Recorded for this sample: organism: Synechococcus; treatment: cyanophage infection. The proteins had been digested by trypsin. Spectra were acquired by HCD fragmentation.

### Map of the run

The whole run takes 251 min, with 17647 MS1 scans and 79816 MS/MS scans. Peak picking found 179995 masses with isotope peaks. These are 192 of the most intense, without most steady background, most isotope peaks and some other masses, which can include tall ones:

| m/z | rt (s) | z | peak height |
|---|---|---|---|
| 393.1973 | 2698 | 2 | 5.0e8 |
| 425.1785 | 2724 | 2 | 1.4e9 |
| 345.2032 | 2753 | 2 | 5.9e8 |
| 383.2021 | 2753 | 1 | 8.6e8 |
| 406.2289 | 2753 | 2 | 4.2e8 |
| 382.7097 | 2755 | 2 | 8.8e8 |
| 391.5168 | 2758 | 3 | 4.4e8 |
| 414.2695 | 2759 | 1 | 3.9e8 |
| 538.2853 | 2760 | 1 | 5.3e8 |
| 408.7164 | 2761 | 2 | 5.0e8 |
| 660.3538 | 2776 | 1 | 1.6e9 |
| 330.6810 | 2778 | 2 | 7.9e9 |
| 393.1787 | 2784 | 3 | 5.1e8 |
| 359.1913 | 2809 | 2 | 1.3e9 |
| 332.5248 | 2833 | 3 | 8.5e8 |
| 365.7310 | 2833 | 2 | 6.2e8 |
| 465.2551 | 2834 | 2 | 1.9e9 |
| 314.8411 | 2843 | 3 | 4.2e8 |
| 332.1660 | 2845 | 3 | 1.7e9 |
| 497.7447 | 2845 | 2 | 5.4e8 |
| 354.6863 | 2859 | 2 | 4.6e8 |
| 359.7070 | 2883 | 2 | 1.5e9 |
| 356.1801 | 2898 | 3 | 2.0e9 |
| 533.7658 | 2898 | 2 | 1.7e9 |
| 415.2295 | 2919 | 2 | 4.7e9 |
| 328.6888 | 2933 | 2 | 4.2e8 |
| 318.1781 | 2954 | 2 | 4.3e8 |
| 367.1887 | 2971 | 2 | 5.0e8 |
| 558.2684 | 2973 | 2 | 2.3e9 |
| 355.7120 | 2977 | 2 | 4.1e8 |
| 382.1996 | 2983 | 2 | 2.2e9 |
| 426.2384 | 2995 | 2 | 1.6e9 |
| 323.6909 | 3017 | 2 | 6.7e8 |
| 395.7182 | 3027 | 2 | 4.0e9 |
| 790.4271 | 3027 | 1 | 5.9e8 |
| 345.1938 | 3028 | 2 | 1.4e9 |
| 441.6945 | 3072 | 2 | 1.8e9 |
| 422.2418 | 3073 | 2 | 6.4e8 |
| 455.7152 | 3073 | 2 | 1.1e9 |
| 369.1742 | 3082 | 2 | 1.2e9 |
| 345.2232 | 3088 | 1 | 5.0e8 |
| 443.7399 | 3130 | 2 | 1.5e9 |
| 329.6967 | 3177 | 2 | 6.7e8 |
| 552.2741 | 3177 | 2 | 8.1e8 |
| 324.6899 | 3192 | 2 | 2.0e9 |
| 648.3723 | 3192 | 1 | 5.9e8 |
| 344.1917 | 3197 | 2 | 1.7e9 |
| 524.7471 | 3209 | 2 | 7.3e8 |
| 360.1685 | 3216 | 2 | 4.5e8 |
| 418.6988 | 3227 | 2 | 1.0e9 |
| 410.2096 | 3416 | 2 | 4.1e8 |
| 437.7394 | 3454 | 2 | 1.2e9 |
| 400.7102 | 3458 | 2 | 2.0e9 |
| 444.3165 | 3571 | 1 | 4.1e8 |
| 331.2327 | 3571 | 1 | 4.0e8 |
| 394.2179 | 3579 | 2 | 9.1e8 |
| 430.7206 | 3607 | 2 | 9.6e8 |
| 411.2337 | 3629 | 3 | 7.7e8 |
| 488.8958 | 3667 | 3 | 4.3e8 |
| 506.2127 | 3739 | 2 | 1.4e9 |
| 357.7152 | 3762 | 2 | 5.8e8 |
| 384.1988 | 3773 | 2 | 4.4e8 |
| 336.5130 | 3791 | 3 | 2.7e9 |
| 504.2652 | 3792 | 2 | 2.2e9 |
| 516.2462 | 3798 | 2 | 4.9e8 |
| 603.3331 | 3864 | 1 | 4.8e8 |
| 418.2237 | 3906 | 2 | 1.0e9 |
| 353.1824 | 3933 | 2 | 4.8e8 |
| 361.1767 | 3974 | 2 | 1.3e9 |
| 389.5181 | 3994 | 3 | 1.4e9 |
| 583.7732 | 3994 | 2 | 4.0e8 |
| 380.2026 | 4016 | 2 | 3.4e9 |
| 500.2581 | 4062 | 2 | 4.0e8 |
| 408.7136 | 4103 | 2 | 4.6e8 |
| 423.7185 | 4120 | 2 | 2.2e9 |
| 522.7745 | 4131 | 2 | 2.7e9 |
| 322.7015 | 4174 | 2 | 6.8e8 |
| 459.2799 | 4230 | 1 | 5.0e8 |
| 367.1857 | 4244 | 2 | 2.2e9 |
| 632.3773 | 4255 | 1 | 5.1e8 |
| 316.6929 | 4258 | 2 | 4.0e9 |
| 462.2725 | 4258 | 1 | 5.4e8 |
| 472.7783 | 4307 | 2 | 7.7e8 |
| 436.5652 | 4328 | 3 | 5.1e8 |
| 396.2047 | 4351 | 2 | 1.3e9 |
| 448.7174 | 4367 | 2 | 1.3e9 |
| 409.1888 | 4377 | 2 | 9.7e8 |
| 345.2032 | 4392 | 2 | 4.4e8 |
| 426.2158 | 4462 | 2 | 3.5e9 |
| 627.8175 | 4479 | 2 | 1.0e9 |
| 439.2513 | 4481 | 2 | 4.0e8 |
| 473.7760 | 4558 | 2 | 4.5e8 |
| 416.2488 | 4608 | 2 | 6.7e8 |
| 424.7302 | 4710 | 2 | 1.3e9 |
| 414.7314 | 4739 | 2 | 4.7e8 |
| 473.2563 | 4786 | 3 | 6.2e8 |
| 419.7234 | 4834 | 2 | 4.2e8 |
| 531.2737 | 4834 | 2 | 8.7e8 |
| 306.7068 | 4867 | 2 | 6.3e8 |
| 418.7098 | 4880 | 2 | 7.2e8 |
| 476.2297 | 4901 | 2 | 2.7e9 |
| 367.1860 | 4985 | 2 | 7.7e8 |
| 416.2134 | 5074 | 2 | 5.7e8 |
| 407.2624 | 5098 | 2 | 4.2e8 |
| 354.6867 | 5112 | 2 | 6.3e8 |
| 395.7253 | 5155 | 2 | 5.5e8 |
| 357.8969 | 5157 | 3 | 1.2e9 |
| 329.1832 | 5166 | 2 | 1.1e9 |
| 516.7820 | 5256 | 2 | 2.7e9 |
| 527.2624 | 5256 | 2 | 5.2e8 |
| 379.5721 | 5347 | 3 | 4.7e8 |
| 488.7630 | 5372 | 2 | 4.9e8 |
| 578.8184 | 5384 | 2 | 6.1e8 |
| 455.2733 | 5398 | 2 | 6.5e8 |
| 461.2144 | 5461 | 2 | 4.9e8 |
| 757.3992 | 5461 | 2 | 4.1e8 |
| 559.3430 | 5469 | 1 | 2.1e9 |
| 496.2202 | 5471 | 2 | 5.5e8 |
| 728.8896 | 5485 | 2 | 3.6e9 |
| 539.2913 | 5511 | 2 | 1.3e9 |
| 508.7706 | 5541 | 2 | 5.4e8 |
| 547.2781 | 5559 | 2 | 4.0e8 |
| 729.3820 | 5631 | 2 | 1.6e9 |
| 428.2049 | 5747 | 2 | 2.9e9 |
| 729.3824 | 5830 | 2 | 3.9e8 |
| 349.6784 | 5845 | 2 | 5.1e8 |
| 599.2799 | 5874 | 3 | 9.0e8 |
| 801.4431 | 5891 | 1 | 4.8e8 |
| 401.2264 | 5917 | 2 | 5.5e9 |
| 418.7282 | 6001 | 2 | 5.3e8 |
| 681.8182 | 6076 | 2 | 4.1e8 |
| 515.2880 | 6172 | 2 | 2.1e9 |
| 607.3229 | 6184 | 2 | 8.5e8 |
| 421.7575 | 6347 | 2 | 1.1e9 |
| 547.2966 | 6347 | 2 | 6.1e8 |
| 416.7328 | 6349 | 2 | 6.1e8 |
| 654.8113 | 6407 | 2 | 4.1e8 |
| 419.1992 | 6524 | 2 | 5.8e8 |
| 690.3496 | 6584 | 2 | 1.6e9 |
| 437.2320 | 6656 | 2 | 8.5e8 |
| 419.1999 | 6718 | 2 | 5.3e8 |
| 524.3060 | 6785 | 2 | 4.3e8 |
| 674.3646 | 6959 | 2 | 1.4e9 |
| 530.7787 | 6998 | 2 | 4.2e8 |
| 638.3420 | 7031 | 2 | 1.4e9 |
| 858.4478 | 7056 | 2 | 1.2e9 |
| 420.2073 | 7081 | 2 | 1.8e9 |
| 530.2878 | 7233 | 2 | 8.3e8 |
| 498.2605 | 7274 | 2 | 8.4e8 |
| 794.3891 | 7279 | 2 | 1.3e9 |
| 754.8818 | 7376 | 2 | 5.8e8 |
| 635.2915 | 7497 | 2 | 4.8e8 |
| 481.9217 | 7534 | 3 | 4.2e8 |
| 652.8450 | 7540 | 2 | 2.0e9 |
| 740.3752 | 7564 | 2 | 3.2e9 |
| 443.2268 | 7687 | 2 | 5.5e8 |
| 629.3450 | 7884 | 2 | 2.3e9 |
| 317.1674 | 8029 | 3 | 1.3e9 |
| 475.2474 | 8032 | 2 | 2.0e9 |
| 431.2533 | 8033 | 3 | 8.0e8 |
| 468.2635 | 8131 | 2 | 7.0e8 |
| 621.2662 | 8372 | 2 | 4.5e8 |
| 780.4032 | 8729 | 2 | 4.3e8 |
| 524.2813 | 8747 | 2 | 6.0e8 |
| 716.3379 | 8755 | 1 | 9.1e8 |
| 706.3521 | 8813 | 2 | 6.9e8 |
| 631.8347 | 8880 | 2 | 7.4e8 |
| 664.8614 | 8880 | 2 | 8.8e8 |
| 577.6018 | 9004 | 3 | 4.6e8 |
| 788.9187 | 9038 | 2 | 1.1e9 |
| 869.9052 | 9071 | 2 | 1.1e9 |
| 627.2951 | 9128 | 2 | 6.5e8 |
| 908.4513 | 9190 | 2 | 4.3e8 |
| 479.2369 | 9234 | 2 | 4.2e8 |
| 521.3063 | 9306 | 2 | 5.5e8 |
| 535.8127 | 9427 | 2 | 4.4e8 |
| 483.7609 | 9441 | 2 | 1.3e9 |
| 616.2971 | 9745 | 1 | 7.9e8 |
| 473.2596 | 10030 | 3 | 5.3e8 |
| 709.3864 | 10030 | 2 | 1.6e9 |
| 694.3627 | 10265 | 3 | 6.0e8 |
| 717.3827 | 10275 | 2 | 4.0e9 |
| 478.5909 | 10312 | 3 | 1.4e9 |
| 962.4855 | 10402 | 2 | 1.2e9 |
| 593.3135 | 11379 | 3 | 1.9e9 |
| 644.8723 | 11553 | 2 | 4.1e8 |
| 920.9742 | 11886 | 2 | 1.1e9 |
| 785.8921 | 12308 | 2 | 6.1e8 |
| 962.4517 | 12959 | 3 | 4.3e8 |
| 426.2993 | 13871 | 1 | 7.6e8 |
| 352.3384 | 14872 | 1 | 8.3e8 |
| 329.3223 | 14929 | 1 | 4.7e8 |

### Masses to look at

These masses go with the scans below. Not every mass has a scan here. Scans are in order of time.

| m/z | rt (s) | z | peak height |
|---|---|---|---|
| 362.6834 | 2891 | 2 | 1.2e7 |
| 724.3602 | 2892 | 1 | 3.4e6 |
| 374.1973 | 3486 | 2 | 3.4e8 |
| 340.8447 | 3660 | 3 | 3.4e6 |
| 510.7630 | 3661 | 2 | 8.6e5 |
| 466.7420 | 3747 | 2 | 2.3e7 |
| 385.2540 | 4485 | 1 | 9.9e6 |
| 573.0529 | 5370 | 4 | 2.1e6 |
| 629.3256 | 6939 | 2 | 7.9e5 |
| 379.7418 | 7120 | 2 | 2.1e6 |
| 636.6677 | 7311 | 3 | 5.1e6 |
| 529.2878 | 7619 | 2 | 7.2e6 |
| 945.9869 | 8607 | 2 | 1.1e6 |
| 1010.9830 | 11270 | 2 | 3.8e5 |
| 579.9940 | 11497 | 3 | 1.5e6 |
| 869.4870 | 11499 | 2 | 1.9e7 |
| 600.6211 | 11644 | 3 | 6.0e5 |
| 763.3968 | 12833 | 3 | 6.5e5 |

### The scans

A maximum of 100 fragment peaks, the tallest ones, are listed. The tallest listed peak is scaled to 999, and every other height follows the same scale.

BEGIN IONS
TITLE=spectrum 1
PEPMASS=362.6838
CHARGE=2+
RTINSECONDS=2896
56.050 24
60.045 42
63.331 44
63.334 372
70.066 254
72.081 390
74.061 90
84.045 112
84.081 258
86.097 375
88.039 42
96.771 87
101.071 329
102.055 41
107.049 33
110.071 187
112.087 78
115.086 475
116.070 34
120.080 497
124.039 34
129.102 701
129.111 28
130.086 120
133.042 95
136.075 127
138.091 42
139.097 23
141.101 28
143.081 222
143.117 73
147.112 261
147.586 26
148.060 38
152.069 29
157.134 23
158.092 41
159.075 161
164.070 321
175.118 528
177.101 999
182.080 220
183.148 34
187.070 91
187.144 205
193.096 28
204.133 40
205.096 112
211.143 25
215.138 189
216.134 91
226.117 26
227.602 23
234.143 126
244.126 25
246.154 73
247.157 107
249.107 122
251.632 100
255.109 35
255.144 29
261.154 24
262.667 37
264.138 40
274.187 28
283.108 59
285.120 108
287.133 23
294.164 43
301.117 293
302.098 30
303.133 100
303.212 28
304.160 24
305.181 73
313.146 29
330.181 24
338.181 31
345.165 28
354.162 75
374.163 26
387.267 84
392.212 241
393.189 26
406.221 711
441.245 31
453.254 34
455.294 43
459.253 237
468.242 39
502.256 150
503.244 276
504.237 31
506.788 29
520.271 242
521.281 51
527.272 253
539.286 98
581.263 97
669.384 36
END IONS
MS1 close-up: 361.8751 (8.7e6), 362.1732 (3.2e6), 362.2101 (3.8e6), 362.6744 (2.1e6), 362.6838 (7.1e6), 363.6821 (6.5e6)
Leading candidate: GFQSASK
Assignment confidence: very likely
Peak annotations: 60.045 [imm S], 84.045 [imm Q-NH3], 84.081 [imm K-NH3], 101.071 [imm Q], 120.080 [imm F], 129.102 [y1-H2O], 130.086 [y1-NH3], 147.112 [y1], 177.101 [a2], 205.096 [b2], 216.134 [y2-H2O], 234.143 [y2], 251.632 [y5-H2O^2], 287.133 [internal QSA], 305.181 [y3], 374.163 [internal QSAS], 392.212 [y4], 502.256 [y5-H2O], 503.244 [y5-NH3], 520.271 [y5]

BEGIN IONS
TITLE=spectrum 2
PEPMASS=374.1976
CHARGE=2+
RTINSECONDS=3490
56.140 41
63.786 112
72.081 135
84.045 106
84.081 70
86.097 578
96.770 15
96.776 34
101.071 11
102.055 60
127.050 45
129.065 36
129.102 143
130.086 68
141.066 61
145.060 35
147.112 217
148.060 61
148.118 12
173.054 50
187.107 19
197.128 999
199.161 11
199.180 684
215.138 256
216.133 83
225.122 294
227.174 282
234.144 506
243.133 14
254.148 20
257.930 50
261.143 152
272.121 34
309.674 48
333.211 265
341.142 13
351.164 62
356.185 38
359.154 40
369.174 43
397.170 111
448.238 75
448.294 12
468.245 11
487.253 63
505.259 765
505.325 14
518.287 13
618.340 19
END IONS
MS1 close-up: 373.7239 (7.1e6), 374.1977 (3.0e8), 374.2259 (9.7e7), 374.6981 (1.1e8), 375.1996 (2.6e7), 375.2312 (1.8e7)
Leading candidate: ELGDVSK
Assignment confidence: near certain
Peak annotations: 72.081 [imm V], 84.045 [imm E-H2O], 84.081 [imm K-NH3], 86.097 [imm L/I], 102.055 [a1], 129.102 [y1-H2O], 130.086 [y1-NH3], 145.060 [internal GD-CO], 147.112 [y1], 173.054 [internal GD], 187.107 [internal VS], 215.138 [a2], 216.133 [y2-H2O], 225.122 [b2-H2O], 234.144 [y2], 243.133 [b2], 272.121 [internal GDV], 309.674 [y6^2], 333.211 [y3], 359.154 [internal GDVS], 397.170 [b4-H2O], 448.238 [y4], 487.253 [y5-H2O], 505.259 [y5], 618.340 [y6]

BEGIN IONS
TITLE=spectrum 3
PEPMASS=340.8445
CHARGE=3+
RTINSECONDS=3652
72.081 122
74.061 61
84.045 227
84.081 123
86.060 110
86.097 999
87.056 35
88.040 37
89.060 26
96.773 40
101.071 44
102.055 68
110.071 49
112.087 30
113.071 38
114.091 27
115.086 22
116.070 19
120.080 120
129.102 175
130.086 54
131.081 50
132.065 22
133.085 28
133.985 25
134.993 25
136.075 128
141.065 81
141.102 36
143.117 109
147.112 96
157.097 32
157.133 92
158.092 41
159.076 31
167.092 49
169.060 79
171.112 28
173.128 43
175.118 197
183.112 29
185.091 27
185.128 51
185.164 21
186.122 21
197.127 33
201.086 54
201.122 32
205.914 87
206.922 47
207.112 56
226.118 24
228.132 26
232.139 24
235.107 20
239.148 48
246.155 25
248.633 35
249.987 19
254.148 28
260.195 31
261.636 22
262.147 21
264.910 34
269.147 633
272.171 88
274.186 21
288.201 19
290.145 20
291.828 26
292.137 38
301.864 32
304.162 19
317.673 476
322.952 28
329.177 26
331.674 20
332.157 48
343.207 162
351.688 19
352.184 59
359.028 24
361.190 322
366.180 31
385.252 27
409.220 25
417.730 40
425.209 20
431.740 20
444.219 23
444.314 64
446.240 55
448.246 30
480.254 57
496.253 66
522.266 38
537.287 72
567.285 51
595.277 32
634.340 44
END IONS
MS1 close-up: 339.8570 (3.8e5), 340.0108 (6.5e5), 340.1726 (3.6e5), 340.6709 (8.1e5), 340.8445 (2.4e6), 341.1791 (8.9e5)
Leading candidate: EGLSPH(+57.02)APR
Assignment confidence: very likely
Peak annotations: 84.045 [imm E-H2O], 86.097 [imm L/I], 102.055 [a1], 110.071 [imm H], 112.087 [imm R-NH3], 143.117 [internal GL-CO], 157.097 [internal SP-CO], 158.092 [y1-NH3], 159.076 [a2], 169.060 [b2-H2O], 171.112 [internal GL], 173.128 [internal LS-CO], 175.118 [y1], 183.112 [internal LS-H2O], 185.091 [internal SP], 201.122 [internal LS], 269.147 [y4^2], 272.171 [y2], 292.137 [internal PH(+57.02)], 317.673 [y5^2], 343.207 [y3], 352.184 [y6-H2O^2], 361.190 [y6^2], 409.220 [y7-NH3^2], 417.730 [y7^2], 446.240 [y8^2], 537.287 [y4], 634.340 [y5]

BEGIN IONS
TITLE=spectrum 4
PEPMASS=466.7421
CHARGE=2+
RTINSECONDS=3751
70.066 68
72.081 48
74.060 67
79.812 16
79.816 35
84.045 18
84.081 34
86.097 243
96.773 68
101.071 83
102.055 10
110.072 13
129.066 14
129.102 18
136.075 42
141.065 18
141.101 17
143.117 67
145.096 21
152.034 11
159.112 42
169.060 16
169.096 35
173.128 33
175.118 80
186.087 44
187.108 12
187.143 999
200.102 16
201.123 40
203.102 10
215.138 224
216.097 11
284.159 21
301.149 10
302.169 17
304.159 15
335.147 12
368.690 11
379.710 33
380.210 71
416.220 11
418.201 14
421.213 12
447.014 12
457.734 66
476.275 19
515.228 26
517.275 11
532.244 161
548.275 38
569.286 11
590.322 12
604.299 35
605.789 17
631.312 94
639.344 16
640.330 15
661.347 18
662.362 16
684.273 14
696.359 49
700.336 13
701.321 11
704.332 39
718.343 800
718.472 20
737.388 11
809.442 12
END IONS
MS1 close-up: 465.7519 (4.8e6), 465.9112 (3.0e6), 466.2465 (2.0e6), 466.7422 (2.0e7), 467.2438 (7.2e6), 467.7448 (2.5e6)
Leading candidate: TLSVNNER
Assignment confidence: near certain
Peak annotations: 72.081 [imm V], 74.060 [a1], 84.045 [imm E-H2O], 86.097 [imm L/I], 102.055 [imm E], 159.112 [internal SV-CO], 169.096 [internal SV-H2O], 173.128 [internal LS-CO], 175.118 [y1], 187.108 [internal SV], 187.143 [a2], 201.123 [internal LS], 215.138 [b2], 284.159 [b3-H2O], 301.149 [internal SVN], 302.169 [b3], 304.159 [y2], 416.220 [y7^2], 418.201 [y3], 457.734 [parent-H2O^2], 532.244 [y4], 631.312 [y5], 700.336 [y6-H2O], 701.321 [y6-NH3], 718.343 [y6]

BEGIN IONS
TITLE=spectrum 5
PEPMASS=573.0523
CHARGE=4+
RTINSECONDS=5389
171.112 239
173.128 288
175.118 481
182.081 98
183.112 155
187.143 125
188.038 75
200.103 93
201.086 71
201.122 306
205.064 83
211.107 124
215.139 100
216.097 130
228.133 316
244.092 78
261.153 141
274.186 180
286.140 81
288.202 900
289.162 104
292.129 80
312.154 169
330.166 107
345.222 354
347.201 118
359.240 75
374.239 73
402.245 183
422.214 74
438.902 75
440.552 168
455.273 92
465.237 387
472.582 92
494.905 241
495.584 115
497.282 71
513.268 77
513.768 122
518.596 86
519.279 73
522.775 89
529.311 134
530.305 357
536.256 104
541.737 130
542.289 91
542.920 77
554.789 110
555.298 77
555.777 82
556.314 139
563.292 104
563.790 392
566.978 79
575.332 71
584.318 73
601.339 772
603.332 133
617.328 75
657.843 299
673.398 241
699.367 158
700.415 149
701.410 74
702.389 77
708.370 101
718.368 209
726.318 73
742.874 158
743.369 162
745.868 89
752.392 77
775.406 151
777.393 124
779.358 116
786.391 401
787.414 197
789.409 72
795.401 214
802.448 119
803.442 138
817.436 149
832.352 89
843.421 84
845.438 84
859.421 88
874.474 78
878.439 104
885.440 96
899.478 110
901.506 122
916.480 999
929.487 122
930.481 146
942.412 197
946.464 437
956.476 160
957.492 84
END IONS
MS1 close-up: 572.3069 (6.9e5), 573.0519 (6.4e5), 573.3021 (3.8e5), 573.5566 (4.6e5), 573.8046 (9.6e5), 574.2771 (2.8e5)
Leading candidate: RKP(+15.99)GKPMLSSTDTSSVAQLNR
Assignment confidence: toss-up
Other candidates: RKPGKPM(+15.99)LSSTDTSSVAQLNR - long shot
Peak annotations (best match): 175.118 [y1], 289.162 [y2], 402.245 [y3], 438.902 [b12^3], 455.273 [b4], 472.582 [b13^3], 497.282 [b9-H2O^2], 530.305 [y4], 584.318 [y5-NH3], 601.339 [y5], 657.843 [b12^2], 699.367 [b13-H2O^2], 700.415 [y6], 708.370 [b13^2], 742.874 [b14-H2O^2], 743.369 [b14-NH3^2], 786.391 [b15-H2O^2], 795.401 [b15^2], 874.474 [y8]

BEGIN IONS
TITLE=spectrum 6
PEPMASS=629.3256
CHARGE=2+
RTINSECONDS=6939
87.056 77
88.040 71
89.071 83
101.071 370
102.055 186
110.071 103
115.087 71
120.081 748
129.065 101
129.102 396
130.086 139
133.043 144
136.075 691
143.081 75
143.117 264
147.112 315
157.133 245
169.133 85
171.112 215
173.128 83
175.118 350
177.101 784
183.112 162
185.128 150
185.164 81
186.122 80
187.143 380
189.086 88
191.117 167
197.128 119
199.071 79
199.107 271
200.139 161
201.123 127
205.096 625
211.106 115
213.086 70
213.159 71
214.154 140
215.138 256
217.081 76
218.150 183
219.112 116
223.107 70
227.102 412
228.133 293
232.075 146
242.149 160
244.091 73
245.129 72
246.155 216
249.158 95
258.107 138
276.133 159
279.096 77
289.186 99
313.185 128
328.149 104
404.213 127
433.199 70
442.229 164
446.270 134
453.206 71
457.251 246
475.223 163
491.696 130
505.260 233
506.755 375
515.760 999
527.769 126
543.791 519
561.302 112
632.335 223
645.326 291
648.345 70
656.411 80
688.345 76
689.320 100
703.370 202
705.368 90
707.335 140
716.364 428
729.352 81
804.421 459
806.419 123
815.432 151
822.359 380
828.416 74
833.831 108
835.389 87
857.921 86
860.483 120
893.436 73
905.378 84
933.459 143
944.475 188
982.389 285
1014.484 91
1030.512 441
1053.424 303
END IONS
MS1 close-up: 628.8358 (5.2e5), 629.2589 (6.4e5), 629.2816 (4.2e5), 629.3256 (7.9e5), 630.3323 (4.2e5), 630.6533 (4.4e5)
Leading candidate: LNPETAADLSAR
Assignment confidence: near certain
Peak annotations: 87.056 [imm N], 88.040 [imm D], 102.055 [imm E], 175.118 [y1], 200.139 [a2], 211.106 [b2-NH3], 228.133 [b2], 246.155 [y2], 258.107 [internal AAD], 328.149 [internal PET], 446.270 [y4], 506.755 [y10-H2O^2], 515.760 [y10^2], 561.302 [y5], 632.335 [y6], 703.370 [y7], 804.421 [y8], 933.459 [y9], 1030.512 [y10]

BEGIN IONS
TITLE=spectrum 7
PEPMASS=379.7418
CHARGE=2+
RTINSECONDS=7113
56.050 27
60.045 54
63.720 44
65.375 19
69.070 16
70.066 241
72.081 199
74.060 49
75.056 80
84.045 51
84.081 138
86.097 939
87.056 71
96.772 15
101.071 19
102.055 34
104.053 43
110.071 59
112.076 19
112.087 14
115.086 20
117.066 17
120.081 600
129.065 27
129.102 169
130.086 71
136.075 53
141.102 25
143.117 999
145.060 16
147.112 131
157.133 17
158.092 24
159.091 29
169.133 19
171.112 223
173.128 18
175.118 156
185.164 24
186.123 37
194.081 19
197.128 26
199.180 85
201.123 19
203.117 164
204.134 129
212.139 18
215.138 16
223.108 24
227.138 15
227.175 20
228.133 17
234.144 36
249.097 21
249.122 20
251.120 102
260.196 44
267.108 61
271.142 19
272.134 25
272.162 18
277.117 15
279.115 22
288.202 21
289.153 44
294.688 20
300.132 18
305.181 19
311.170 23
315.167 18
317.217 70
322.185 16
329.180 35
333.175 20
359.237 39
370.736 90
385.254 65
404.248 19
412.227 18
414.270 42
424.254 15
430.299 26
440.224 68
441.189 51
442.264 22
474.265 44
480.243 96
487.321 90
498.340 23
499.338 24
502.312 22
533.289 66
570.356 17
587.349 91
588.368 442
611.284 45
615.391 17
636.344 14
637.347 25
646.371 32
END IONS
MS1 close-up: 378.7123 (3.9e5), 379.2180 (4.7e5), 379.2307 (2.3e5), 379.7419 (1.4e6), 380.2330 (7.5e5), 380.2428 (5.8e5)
Leading candidate: (+57.02)-LASLAVK
Assignment confidence: toss-up
Peak annotations: 60.045 [imm S], 72.081 [imm V], 84.081 [imm K-NH3], 86.097 [imm L/I], 129.102 [y1-H2O], 130.086 [y1-NH3], 143.117 [a1], 147.112 [y1], 171.112 [b1], 173.128 [internal SL-CO], 201.123 [internal SL], 294.688 [y6^2], 311.170 [b3-H2O], 317.217 [y3], 329.180 [b3], 370.736 [parent-H2O^2], 414.270 [a4], 424.254 [b4-H2O], 430.299 [y4], 442.264 [b4], 570.356 [y6-H2O], 588.368 [y6]

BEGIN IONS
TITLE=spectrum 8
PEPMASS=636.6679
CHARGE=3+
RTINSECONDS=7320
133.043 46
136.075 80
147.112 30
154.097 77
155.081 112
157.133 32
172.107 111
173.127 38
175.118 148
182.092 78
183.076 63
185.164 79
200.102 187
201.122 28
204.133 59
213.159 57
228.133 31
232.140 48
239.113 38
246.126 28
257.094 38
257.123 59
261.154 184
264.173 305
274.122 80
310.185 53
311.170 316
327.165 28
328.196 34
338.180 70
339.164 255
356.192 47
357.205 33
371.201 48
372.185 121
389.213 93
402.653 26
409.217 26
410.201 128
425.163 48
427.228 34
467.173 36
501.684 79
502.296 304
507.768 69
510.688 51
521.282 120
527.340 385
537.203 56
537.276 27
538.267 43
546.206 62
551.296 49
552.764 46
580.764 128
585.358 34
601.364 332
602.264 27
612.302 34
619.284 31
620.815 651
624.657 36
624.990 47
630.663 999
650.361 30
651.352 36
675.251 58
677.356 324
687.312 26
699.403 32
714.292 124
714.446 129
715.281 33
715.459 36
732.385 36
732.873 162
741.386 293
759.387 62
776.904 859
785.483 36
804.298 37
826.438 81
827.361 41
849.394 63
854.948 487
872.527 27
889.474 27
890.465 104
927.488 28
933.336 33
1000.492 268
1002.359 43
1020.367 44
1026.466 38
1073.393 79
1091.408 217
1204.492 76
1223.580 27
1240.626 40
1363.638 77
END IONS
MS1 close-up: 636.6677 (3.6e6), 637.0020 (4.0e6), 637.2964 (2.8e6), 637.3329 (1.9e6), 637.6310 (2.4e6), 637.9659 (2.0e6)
Leading candidate: QAGVAQLPEATEADPVRR
Assignment confidence: near certain
Peak annotations: 172.107 [a2], 175.118 [y1], 182.092 [b2-H2O], 183.076 [b2-NH3], 200.102 [b2], 228.133 [internal AGV], 239.113 [b3-H2O], 257.123 [b3], 264.173 [y4^2], 328.196 [a4], 338.180 [b4-H2O], 339.164 [b4-NH3], 356.192 [b4], 357.205 [y6^2], 409.217 [b5-H2O], 410.201 [b5-NH3], 427.228 [b5], 507.768 [y9^2], 527.340 [y4], 537.276 [b6-H2O], 551.296 [y15^3], 612.302 [y11-NH3^2], 620.815 [y11^2], 630.663 [parent-H2O^3], 650.361 [b7-H2O], 677.356 [y12^2], 732.385 [y13-H2O^2], 732.873 [y13-NH3^2], 741.386 [y13^2], 776.904 [y14^2], 826.438 [y15^2], 854.948 [y16^2], 890.465 [y17^2], 1240.626 [y11], 1363.638 [b14-H2O]

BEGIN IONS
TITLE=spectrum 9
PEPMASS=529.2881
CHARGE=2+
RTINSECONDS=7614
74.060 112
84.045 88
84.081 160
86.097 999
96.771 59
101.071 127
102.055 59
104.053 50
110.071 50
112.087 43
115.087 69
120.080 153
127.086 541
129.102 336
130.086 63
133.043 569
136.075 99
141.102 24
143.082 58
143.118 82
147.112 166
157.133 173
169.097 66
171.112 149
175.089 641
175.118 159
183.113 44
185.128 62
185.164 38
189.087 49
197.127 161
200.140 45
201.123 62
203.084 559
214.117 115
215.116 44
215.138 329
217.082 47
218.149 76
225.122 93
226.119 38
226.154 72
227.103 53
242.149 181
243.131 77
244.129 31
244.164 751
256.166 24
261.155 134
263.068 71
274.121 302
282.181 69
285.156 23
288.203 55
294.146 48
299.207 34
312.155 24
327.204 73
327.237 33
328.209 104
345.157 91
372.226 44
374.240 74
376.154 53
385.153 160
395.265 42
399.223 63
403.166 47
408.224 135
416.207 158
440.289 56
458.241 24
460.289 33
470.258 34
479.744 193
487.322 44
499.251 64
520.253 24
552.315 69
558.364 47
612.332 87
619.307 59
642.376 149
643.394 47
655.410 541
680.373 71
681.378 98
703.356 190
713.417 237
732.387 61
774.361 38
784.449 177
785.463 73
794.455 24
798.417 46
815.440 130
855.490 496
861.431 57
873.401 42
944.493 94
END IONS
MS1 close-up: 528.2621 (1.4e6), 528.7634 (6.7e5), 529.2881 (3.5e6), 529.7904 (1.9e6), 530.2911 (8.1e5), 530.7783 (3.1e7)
Leading candidate: ELC(+57.02)PALLNK
Assignment confidence: near certain
Peak annotations: 84.045 [imm E-H2O], 84.081 [imm K-NH3], 86.097 [imm L/I], 102.055 [a1], 129.102 [y1-H2O], 130.086 [y1-NH3], 133.043 [imm C(cam)], 147.112 [y1], 215.138 [a2], 225.122 [b2-H2O], 243.131 [b2], 244.129 [y2-NH3], 244.164 [y4^2], 261.155 [y2], 282.181 [internal PAL], 328.209 [y6^2], 374.240 [y3], 385.153 [b3-H2O], 395.265 [internal PALL], 403.166 [b3], 408.224 [y7^2], 487.322 [y4], 558.364 [y5], 655.410 [y6], 798.417 [y7-NH3], 815.440 [y7]

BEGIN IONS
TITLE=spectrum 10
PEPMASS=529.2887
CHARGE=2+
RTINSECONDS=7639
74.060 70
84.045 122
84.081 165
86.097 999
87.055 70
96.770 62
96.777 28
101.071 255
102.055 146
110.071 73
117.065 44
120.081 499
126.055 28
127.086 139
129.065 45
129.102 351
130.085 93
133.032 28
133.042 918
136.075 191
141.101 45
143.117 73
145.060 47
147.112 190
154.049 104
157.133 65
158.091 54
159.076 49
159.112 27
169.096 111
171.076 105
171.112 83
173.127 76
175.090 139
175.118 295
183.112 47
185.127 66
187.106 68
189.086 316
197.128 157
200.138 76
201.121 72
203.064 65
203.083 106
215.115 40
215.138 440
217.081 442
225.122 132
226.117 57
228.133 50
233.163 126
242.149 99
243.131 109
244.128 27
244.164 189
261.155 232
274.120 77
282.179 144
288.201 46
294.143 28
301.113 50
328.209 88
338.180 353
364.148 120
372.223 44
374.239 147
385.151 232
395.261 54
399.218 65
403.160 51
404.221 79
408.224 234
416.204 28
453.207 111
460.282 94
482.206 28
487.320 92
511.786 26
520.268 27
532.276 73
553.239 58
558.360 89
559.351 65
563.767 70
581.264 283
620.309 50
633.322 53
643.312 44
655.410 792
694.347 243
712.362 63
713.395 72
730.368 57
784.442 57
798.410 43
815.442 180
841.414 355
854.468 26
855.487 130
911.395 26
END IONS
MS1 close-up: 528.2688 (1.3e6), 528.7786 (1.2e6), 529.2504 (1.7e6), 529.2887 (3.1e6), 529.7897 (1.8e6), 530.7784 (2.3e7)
Same precursor as scan 9 and at about the same time. Recurring here: that scan's y3, y4, y4^2, y5, y6, y6^2, y7 and y7^2.
Leading candidate: ELC(+57.02)PALLNK
Assignment confidence: near certain
Peak annotations: 84.045 [imm E-H2O], 84.081 [imm K-NH3], 86.097 [imm L/I], 87.055 [imm N], 102.055 [a1], 129.102 [y1-H2O], 130.085 [y1-NH3], 133.042 [imm C(cam)], 147.112 [y1], 215.138 [a2], 225.122 [b2-H2O], 243.131 [b2], 244.128 [y2-NH3], 244.164 [y4^2], 261.155 [y2], 282.179 [internal PAL], 328.209 [y6^2], 374.239 [y3], 385.151 [b3-H2O], 395.261 [internal PALL], 403.160 [b3], 408.224 [y7^2], 482.206 [b4-H2O], 487.320 [y4], 553.239 [b5-H2O], 558.360 [y5], 655.410 [y6], 798.410 [y7-NH3], 815.442 [y7]

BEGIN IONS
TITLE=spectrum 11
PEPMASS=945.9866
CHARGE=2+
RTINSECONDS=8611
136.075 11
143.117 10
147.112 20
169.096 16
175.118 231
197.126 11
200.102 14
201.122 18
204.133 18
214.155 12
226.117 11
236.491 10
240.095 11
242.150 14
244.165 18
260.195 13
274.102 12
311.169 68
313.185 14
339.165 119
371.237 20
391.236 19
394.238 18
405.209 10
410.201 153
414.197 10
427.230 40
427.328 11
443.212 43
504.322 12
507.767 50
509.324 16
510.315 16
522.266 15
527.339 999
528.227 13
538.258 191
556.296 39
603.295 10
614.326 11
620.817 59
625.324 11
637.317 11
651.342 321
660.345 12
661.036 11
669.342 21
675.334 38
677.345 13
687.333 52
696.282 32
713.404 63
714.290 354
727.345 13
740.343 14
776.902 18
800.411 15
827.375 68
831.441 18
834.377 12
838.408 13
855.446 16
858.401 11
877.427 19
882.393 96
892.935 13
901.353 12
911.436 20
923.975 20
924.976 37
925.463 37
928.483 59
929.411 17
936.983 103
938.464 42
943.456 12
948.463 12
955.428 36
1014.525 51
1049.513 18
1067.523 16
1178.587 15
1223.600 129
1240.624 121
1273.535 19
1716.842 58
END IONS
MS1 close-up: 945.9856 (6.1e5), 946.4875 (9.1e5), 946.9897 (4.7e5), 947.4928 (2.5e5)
Compared with scan 8, this peptide measures about 17.02 Da lighter. Shared peaks include scan 8's y1, y4, y9^2, y11, y11^2 and y14^2. Moved by the same mass: that scan's b3 to 240.095, b4 to 339.165, b5 to 410.201.
Leading candidate: (-17.03)-QAGVAQLPEATEADPVRR
Assignment confidence: near certain
Peak annotations: 175.118 [y1], 197.126 [internal PV], 200.102 [internal AQ], 214.155 [internal QL-CO], 240.095 [b3], 242.150 [internal QL], 311.169 [a4], 313.185 [internal AQL], 339.165 [b4], 410.201 [b5], 507.767 [y9^2], 509.324 [y4-H2O], 510.315 [y4-NH3], 527.339 [y4], 528.227 [internal PEATE], 538.258 [b6], 620.817 [y11^2], 651.342 [b7], 713.404 [y6], 776.902 [y14^2], 877.427 [b9], 936.983 [parent-H2O^2], 948.463 [b10], 1014.525 [y9], 1049.513 [b11], 1223.600 [y11-NH3], 1240.624 [y11], 1716.842 [b17]

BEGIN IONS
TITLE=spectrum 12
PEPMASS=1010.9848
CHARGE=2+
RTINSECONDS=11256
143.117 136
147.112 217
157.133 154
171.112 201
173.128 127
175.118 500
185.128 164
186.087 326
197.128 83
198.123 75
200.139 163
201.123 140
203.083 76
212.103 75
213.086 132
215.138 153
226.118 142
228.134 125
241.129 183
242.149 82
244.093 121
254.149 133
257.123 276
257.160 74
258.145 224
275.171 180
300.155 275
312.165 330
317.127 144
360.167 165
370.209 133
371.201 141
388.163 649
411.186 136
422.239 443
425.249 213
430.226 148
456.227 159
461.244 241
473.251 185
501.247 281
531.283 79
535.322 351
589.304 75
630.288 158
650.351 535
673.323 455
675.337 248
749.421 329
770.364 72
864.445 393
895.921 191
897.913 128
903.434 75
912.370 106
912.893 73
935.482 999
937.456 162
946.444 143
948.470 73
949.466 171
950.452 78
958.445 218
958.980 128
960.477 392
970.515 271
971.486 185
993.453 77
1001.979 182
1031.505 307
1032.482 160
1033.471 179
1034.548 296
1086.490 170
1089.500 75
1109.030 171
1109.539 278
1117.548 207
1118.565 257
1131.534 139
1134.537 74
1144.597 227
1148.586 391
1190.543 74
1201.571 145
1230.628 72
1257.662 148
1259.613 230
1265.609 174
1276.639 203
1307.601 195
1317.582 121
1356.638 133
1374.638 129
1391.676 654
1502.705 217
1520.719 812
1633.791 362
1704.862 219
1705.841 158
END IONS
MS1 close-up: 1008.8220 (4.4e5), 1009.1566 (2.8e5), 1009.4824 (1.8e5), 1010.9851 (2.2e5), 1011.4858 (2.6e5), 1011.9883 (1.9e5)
Leading candidate: GGAMALEDQNVADVDLFQK
Assignment confidence: near certain
Peak annotations: 143.117 [internal VA-CO], 147.112 [y1], 157.133 [internal AL-CO], 171.112 [internal VA], 185.128 [internal AL], 186.087 [b3], 203.083 [internal AM], 244.093 [internal DQ], 257.160 [y2-H2O], 258.145 [y2-NH3], 275.171 [y2], 317.127 [b4], 360.167 [a5], 388.163 [b5], 422.239 [y3], 473.251 [a6], 501.247 [b6], 535.322 [y4], 630.288 [b7], 650.351 [y5], 749.421 [y6], 864.445 [y7], 935.482 [y8], 1001.979 [parent-H2O^2], 1034.548 [y9], 1086.490 [b11], 1148.586 [y10], 1259.613 [y11-NH3], 1276.639 [y11], 1374.638 [y12-NH3], 1391.676 [y12], 1502.705 [y13-H2O], 1520.719 [y13], 1633.791 [y14]

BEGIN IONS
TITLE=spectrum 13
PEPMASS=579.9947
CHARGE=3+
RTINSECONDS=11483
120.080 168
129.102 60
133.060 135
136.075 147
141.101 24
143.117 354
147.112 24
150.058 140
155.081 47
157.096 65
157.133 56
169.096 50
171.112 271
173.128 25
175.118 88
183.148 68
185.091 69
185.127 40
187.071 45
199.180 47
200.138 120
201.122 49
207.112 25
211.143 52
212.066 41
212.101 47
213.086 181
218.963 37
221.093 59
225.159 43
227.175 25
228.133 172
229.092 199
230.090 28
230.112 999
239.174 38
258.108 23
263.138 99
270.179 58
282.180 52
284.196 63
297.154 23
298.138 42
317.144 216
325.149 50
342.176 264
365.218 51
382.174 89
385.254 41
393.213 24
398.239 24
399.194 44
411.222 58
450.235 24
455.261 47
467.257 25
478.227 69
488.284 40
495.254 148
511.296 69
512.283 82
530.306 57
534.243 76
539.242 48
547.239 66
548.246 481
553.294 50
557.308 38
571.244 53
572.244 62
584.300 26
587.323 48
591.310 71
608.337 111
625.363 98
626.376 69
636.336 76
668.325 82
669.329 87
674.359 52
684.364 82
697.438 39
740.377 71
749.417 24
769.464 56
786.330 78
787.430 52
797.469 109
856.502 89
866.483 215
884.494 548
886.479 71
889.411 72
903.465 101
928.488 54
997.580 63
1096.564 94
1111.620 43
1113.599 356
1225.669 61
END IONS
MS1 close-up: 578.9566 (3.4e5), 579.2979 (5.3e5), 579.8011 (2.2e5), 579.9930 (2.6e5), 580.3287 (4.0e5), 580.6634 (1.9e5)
Leading candidate: GLINNLPLYRPGISPN
Assignment confidence: near certain
Peak annotations: 133.060 [y1], 136.075 [imm Y], 143.117 [a2], 171.112 [b2], 212.101 [y2-H2O], 213.086 [y2-NH3], 230.112 [y2], 284.196 [b3], 317.144 [y3], 342.176 [internal INN], 398.239 [b4], 455.261 [internal LINN], 495.254 [b5-NH3], 512.283 [b5], 530.306 [internal PLYR], 557.308 [y10^2], 584.300 [y6], 608.337 [b6-NH3], 625.363 [b6], 903.465 [y8], 1096.564 [y10-NH3], 1113.599 [y10]

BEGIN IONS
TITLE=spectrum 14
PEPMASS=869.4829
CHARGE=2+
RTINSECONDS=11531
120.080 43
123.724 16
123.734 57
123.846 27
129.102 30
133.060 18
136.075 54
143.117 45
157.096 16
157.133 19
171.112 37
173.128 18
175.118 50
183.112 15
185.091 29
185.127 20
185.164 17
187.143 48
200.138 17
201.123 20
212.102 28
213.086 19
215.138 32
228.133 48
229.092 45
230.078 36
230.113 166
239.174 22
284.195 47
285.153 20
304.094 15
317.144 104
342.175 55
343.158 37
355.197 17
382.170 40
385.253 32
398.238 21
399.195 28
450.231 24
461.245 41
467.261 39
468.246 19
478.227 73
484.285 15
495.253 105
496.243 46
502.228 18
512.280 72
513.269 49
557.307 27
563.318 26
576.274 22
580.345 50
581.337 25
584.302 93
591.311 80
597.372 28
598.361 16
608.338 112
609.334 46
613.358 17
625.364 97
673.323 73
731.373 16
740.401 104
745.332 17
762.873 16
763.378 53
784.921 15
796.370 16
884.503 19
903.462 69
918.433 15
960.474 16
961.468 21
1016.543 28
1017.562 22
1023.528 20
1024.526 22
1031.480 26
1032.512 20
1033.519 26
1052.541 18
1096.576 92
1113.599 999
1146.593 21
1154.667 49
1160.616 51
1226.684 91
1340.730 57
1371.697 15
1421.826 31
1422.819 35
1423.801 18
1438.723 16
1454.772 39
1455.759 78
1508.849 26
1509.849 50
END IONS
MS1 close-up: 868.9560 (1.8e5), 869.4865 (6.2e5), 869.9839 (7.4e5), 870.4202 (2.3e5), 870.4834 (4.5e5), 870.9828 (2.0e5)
The same neutral mass as scan 13, at another charge. Shared peaks include scan 13's b6, y1, y2, y3, y6, y8, y10 and y10^2.
Leading candidate: GLINNLPLYRPGISPN
Assignment confidence: near certain
Peak annotations: 133.060 [y1], 136.075 [imm Y], 143.117 [a2], 157.096 [internal SP-CO], 171.112 [b2], 173.128 [internal IS-CO], 183.112 [internal IS-H2O], 185.091 [internal SP], 200.138 [internal IN-CO], 201.123 [internal IS], 212.102 [y2-H2O], 213.086 [y2-NH3], 228.133 [internal IN], 229.092 [internal NN], 230.113 [y2], 284.195 [b3], 317.144 [y3], 342.175 [internal INN], 355.197 [internal PGIS], 398.238 [b4], 484.285 [a5], 495.253 [b5-NH3], 512.280 [b5], 557.307 [y10^2], 584.302 [y6], 597.372 [a6], 608.338 [b6-NH3], 625.364 [b6], 740.401 [y7], 903.462 [y8], 1016.543 [y9], 1096.576 [y10-NH3], 1113.599 [y10], 1154.667 [b10], 1226.684 [y11], 1340.730 [y12], 1421.826 [b13], 1422.819 [b13 iso1], 1454.772 [y13], 1508.849 [b14]

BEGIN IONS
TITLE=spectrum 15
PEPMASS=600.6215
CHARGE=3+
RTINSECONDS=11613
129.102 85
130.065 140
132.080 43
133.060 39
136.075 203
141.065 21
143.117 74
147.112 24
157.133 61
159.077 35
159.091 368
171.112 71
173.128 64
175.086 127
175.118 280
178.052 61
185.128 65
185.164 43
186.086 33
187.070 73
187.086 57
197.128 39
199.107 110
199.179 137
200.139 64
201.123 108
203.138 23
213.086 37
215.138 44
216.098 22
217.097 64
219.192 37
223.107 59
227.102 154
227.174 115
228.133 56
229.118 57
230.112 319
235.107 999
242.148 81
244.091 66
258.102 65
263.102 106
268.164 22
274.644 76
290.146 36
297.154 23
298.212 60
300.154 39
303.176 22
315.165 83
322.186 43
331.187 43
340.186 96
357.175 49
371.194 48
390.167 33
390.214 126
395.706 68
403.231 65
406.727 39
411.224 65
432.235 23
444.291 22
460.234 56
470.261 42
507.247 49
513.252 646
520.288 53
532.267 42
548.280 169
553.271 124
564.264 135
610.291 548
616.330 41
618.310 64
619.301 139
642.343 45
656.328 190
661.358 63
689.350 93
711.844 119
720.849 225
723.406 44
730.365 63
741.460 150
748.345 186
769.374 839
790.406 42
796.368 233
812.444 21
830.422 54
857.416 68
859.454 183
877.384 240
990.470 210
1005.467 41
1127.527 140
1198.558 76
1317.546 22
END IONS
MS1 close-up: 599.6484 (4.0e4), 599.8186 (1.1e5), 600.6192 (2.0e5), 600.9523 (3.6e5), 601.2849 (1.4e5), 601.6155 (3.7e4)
Leading candidate: DFPELAHLEESELDR
Assignment confidence: near certain
Peak annotations: 175.118 [y1], 235.107 [a2], 263.102 [b2], 290.146 [y2], 322.186 [internal LAH], 340.186 [internal PEL], 403.231 [y3], 411.224 [internal PELA], 513.252 [y13^3], 532.267 [y4], 548.280 [internal PELAH], 564.264 [y9^2], 619.301 [y5], 656.328 [y11^2], 711.844 [y12-H2O^2], 720.849 [y12^2], 748.345 [y6], 769.374 [y13^2], 877.384 [y7], 990.470 [y8], 1127.527 [y9], 1198.558 [y10]
Further peaks fit a co-eluting peptide: ILAWYDNEWGYSQR, 3+, precursor 600.95. Ions: 227.174 [b2], 298.212 [b3], 303.176 [y2], 553.271 [y4], 610.291 [y5], 796.368 [y6], 1005.467 [b8], 1317.546 [y10]

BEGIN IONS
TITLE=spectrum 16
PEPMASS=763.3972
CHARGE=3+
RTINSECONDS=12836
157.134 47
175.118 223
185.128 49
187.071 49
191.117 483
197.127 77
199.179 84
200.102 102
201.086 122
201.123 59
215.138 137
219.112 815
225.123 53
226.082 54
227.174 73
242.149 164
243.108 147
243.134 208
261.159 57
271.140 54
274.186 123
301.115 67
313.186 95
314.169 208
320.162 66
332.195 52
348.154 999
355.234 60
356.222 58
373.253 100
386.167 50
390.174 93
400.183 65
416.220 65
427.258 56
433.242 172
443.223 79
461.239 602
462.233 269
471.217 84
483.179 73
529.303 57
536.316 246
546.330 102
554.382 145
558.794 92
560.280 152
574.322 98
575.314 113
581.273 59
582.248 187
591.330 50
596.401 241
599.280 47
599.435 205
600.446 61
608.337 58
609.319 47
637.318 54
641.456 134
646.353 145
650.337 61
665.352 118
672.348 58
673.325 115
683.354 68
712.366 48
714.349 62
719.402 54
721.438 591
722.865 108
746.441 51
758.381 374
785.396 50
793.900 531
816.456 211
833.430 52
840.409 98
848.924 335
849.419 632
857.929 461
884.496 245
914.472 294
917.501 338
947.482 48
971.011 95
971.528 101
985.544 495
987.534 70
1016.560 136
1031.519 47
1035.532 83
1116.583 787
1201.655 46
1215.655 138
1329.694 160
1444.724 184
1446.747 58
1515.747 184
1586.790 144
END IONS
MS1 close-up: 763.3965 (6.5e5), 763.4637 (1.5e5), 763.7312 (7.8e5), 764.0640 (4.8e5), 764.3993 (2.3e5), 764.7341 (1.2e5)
Leading candidate: FAELIQAADNVMTYK(+57.02)YVVR
Assignment confidence: very likely
Peak annotations: 175.118 [y1], 187.071 [internal AD], 191.117 [a2], 199.179 [internal LI-CO], 200.102 [internal QA], 201.086 [internal AE], 215.138 [internal EL-CO], 219.112 [b2], 225.123 [internal EL-H2O], 227.174 [internal LI], 242.149 [internal IQ], 243.134 [internal EL], 271.140 [internal QAA], 274.186 [y2], 301.115 [internal ADN], 313.186 [internal IQA], 314.169 [internal AEL], 320.162 [a3], 348.154 [b3], 355.234 [internal LIQ], 373.253 [y3], 386.167 [internal QAAD], 400.183 [internal ADNV], 433.242 [a4], 443.223 [b4-H2O], 461.239 [b4], 536.316 [y4], 546.330 [a5], 558.794 [y8^2], 574.322 [b5], 581.273 [internal MTYK(+57.02)], 665.352 [y10^2], 714.349 [y11-NH3^2], 721.438 [y5], 722.865 [y11^2], 758.381 [y12^2], 785.396 [y13-NH3^2], 793.900 [y13^2], 848.924 [y14-H2O^2], 849.419 [y14-NH3^2], 857.929 [y14^2], 884.496 [y6], 914.472 [y15^2], 971.011 [y16^2], 985.544 [y7], 1035.532 [y17^2], 1116.583 [y8], 1215.655 [y9], 1329.694 [y10], 1444.724 [y11], 1515.747 [y12], 1586.790 [y13]

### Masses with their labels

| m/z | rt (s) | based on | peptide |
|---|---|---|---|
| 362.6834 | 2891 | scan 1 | GFQSASK |
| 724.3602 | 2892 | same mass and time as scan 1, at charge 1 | GFQSASK |
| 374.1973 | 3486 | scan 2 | ELGDVSK |
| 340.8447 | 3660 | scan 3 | EGLSPH(+57.02)APR |
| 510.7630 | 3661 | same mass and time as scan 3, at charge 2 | EGLSPH(+57.02)APR |
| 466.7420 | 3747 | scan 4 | TLSVNNER |
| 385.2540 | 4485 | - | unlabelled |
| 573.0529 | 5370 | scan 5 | RKP(+15.99)GKPMLSSTDTSSVAQLNR (only a guess) |
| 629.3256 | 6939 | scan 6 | LNPETAADLSAR |
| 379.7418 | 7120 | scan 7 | (+57.02)-LASLAVK (uncertain) |
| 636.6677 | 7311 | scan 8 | QAGVAQLPEATEADPVRR |
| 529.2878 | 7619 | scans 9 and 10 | ELC(+57.02)PALLNK |
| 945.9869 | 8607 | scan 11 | (-17.03)-QAGVAQLPEATEADPVRR |
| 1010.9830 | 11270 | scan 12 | GGAMALEDQNVADVDLFQK |
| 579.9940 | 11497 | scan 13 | GLINNLPLYRPGISPN |
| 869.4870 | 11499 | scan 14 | GLINNLPLYRPGISPN |
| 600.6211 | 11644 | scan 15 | DFPELAHLEESELDR |
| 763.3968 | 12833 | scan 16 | FAELIQAADNVMTYK(+57.02)YVVR |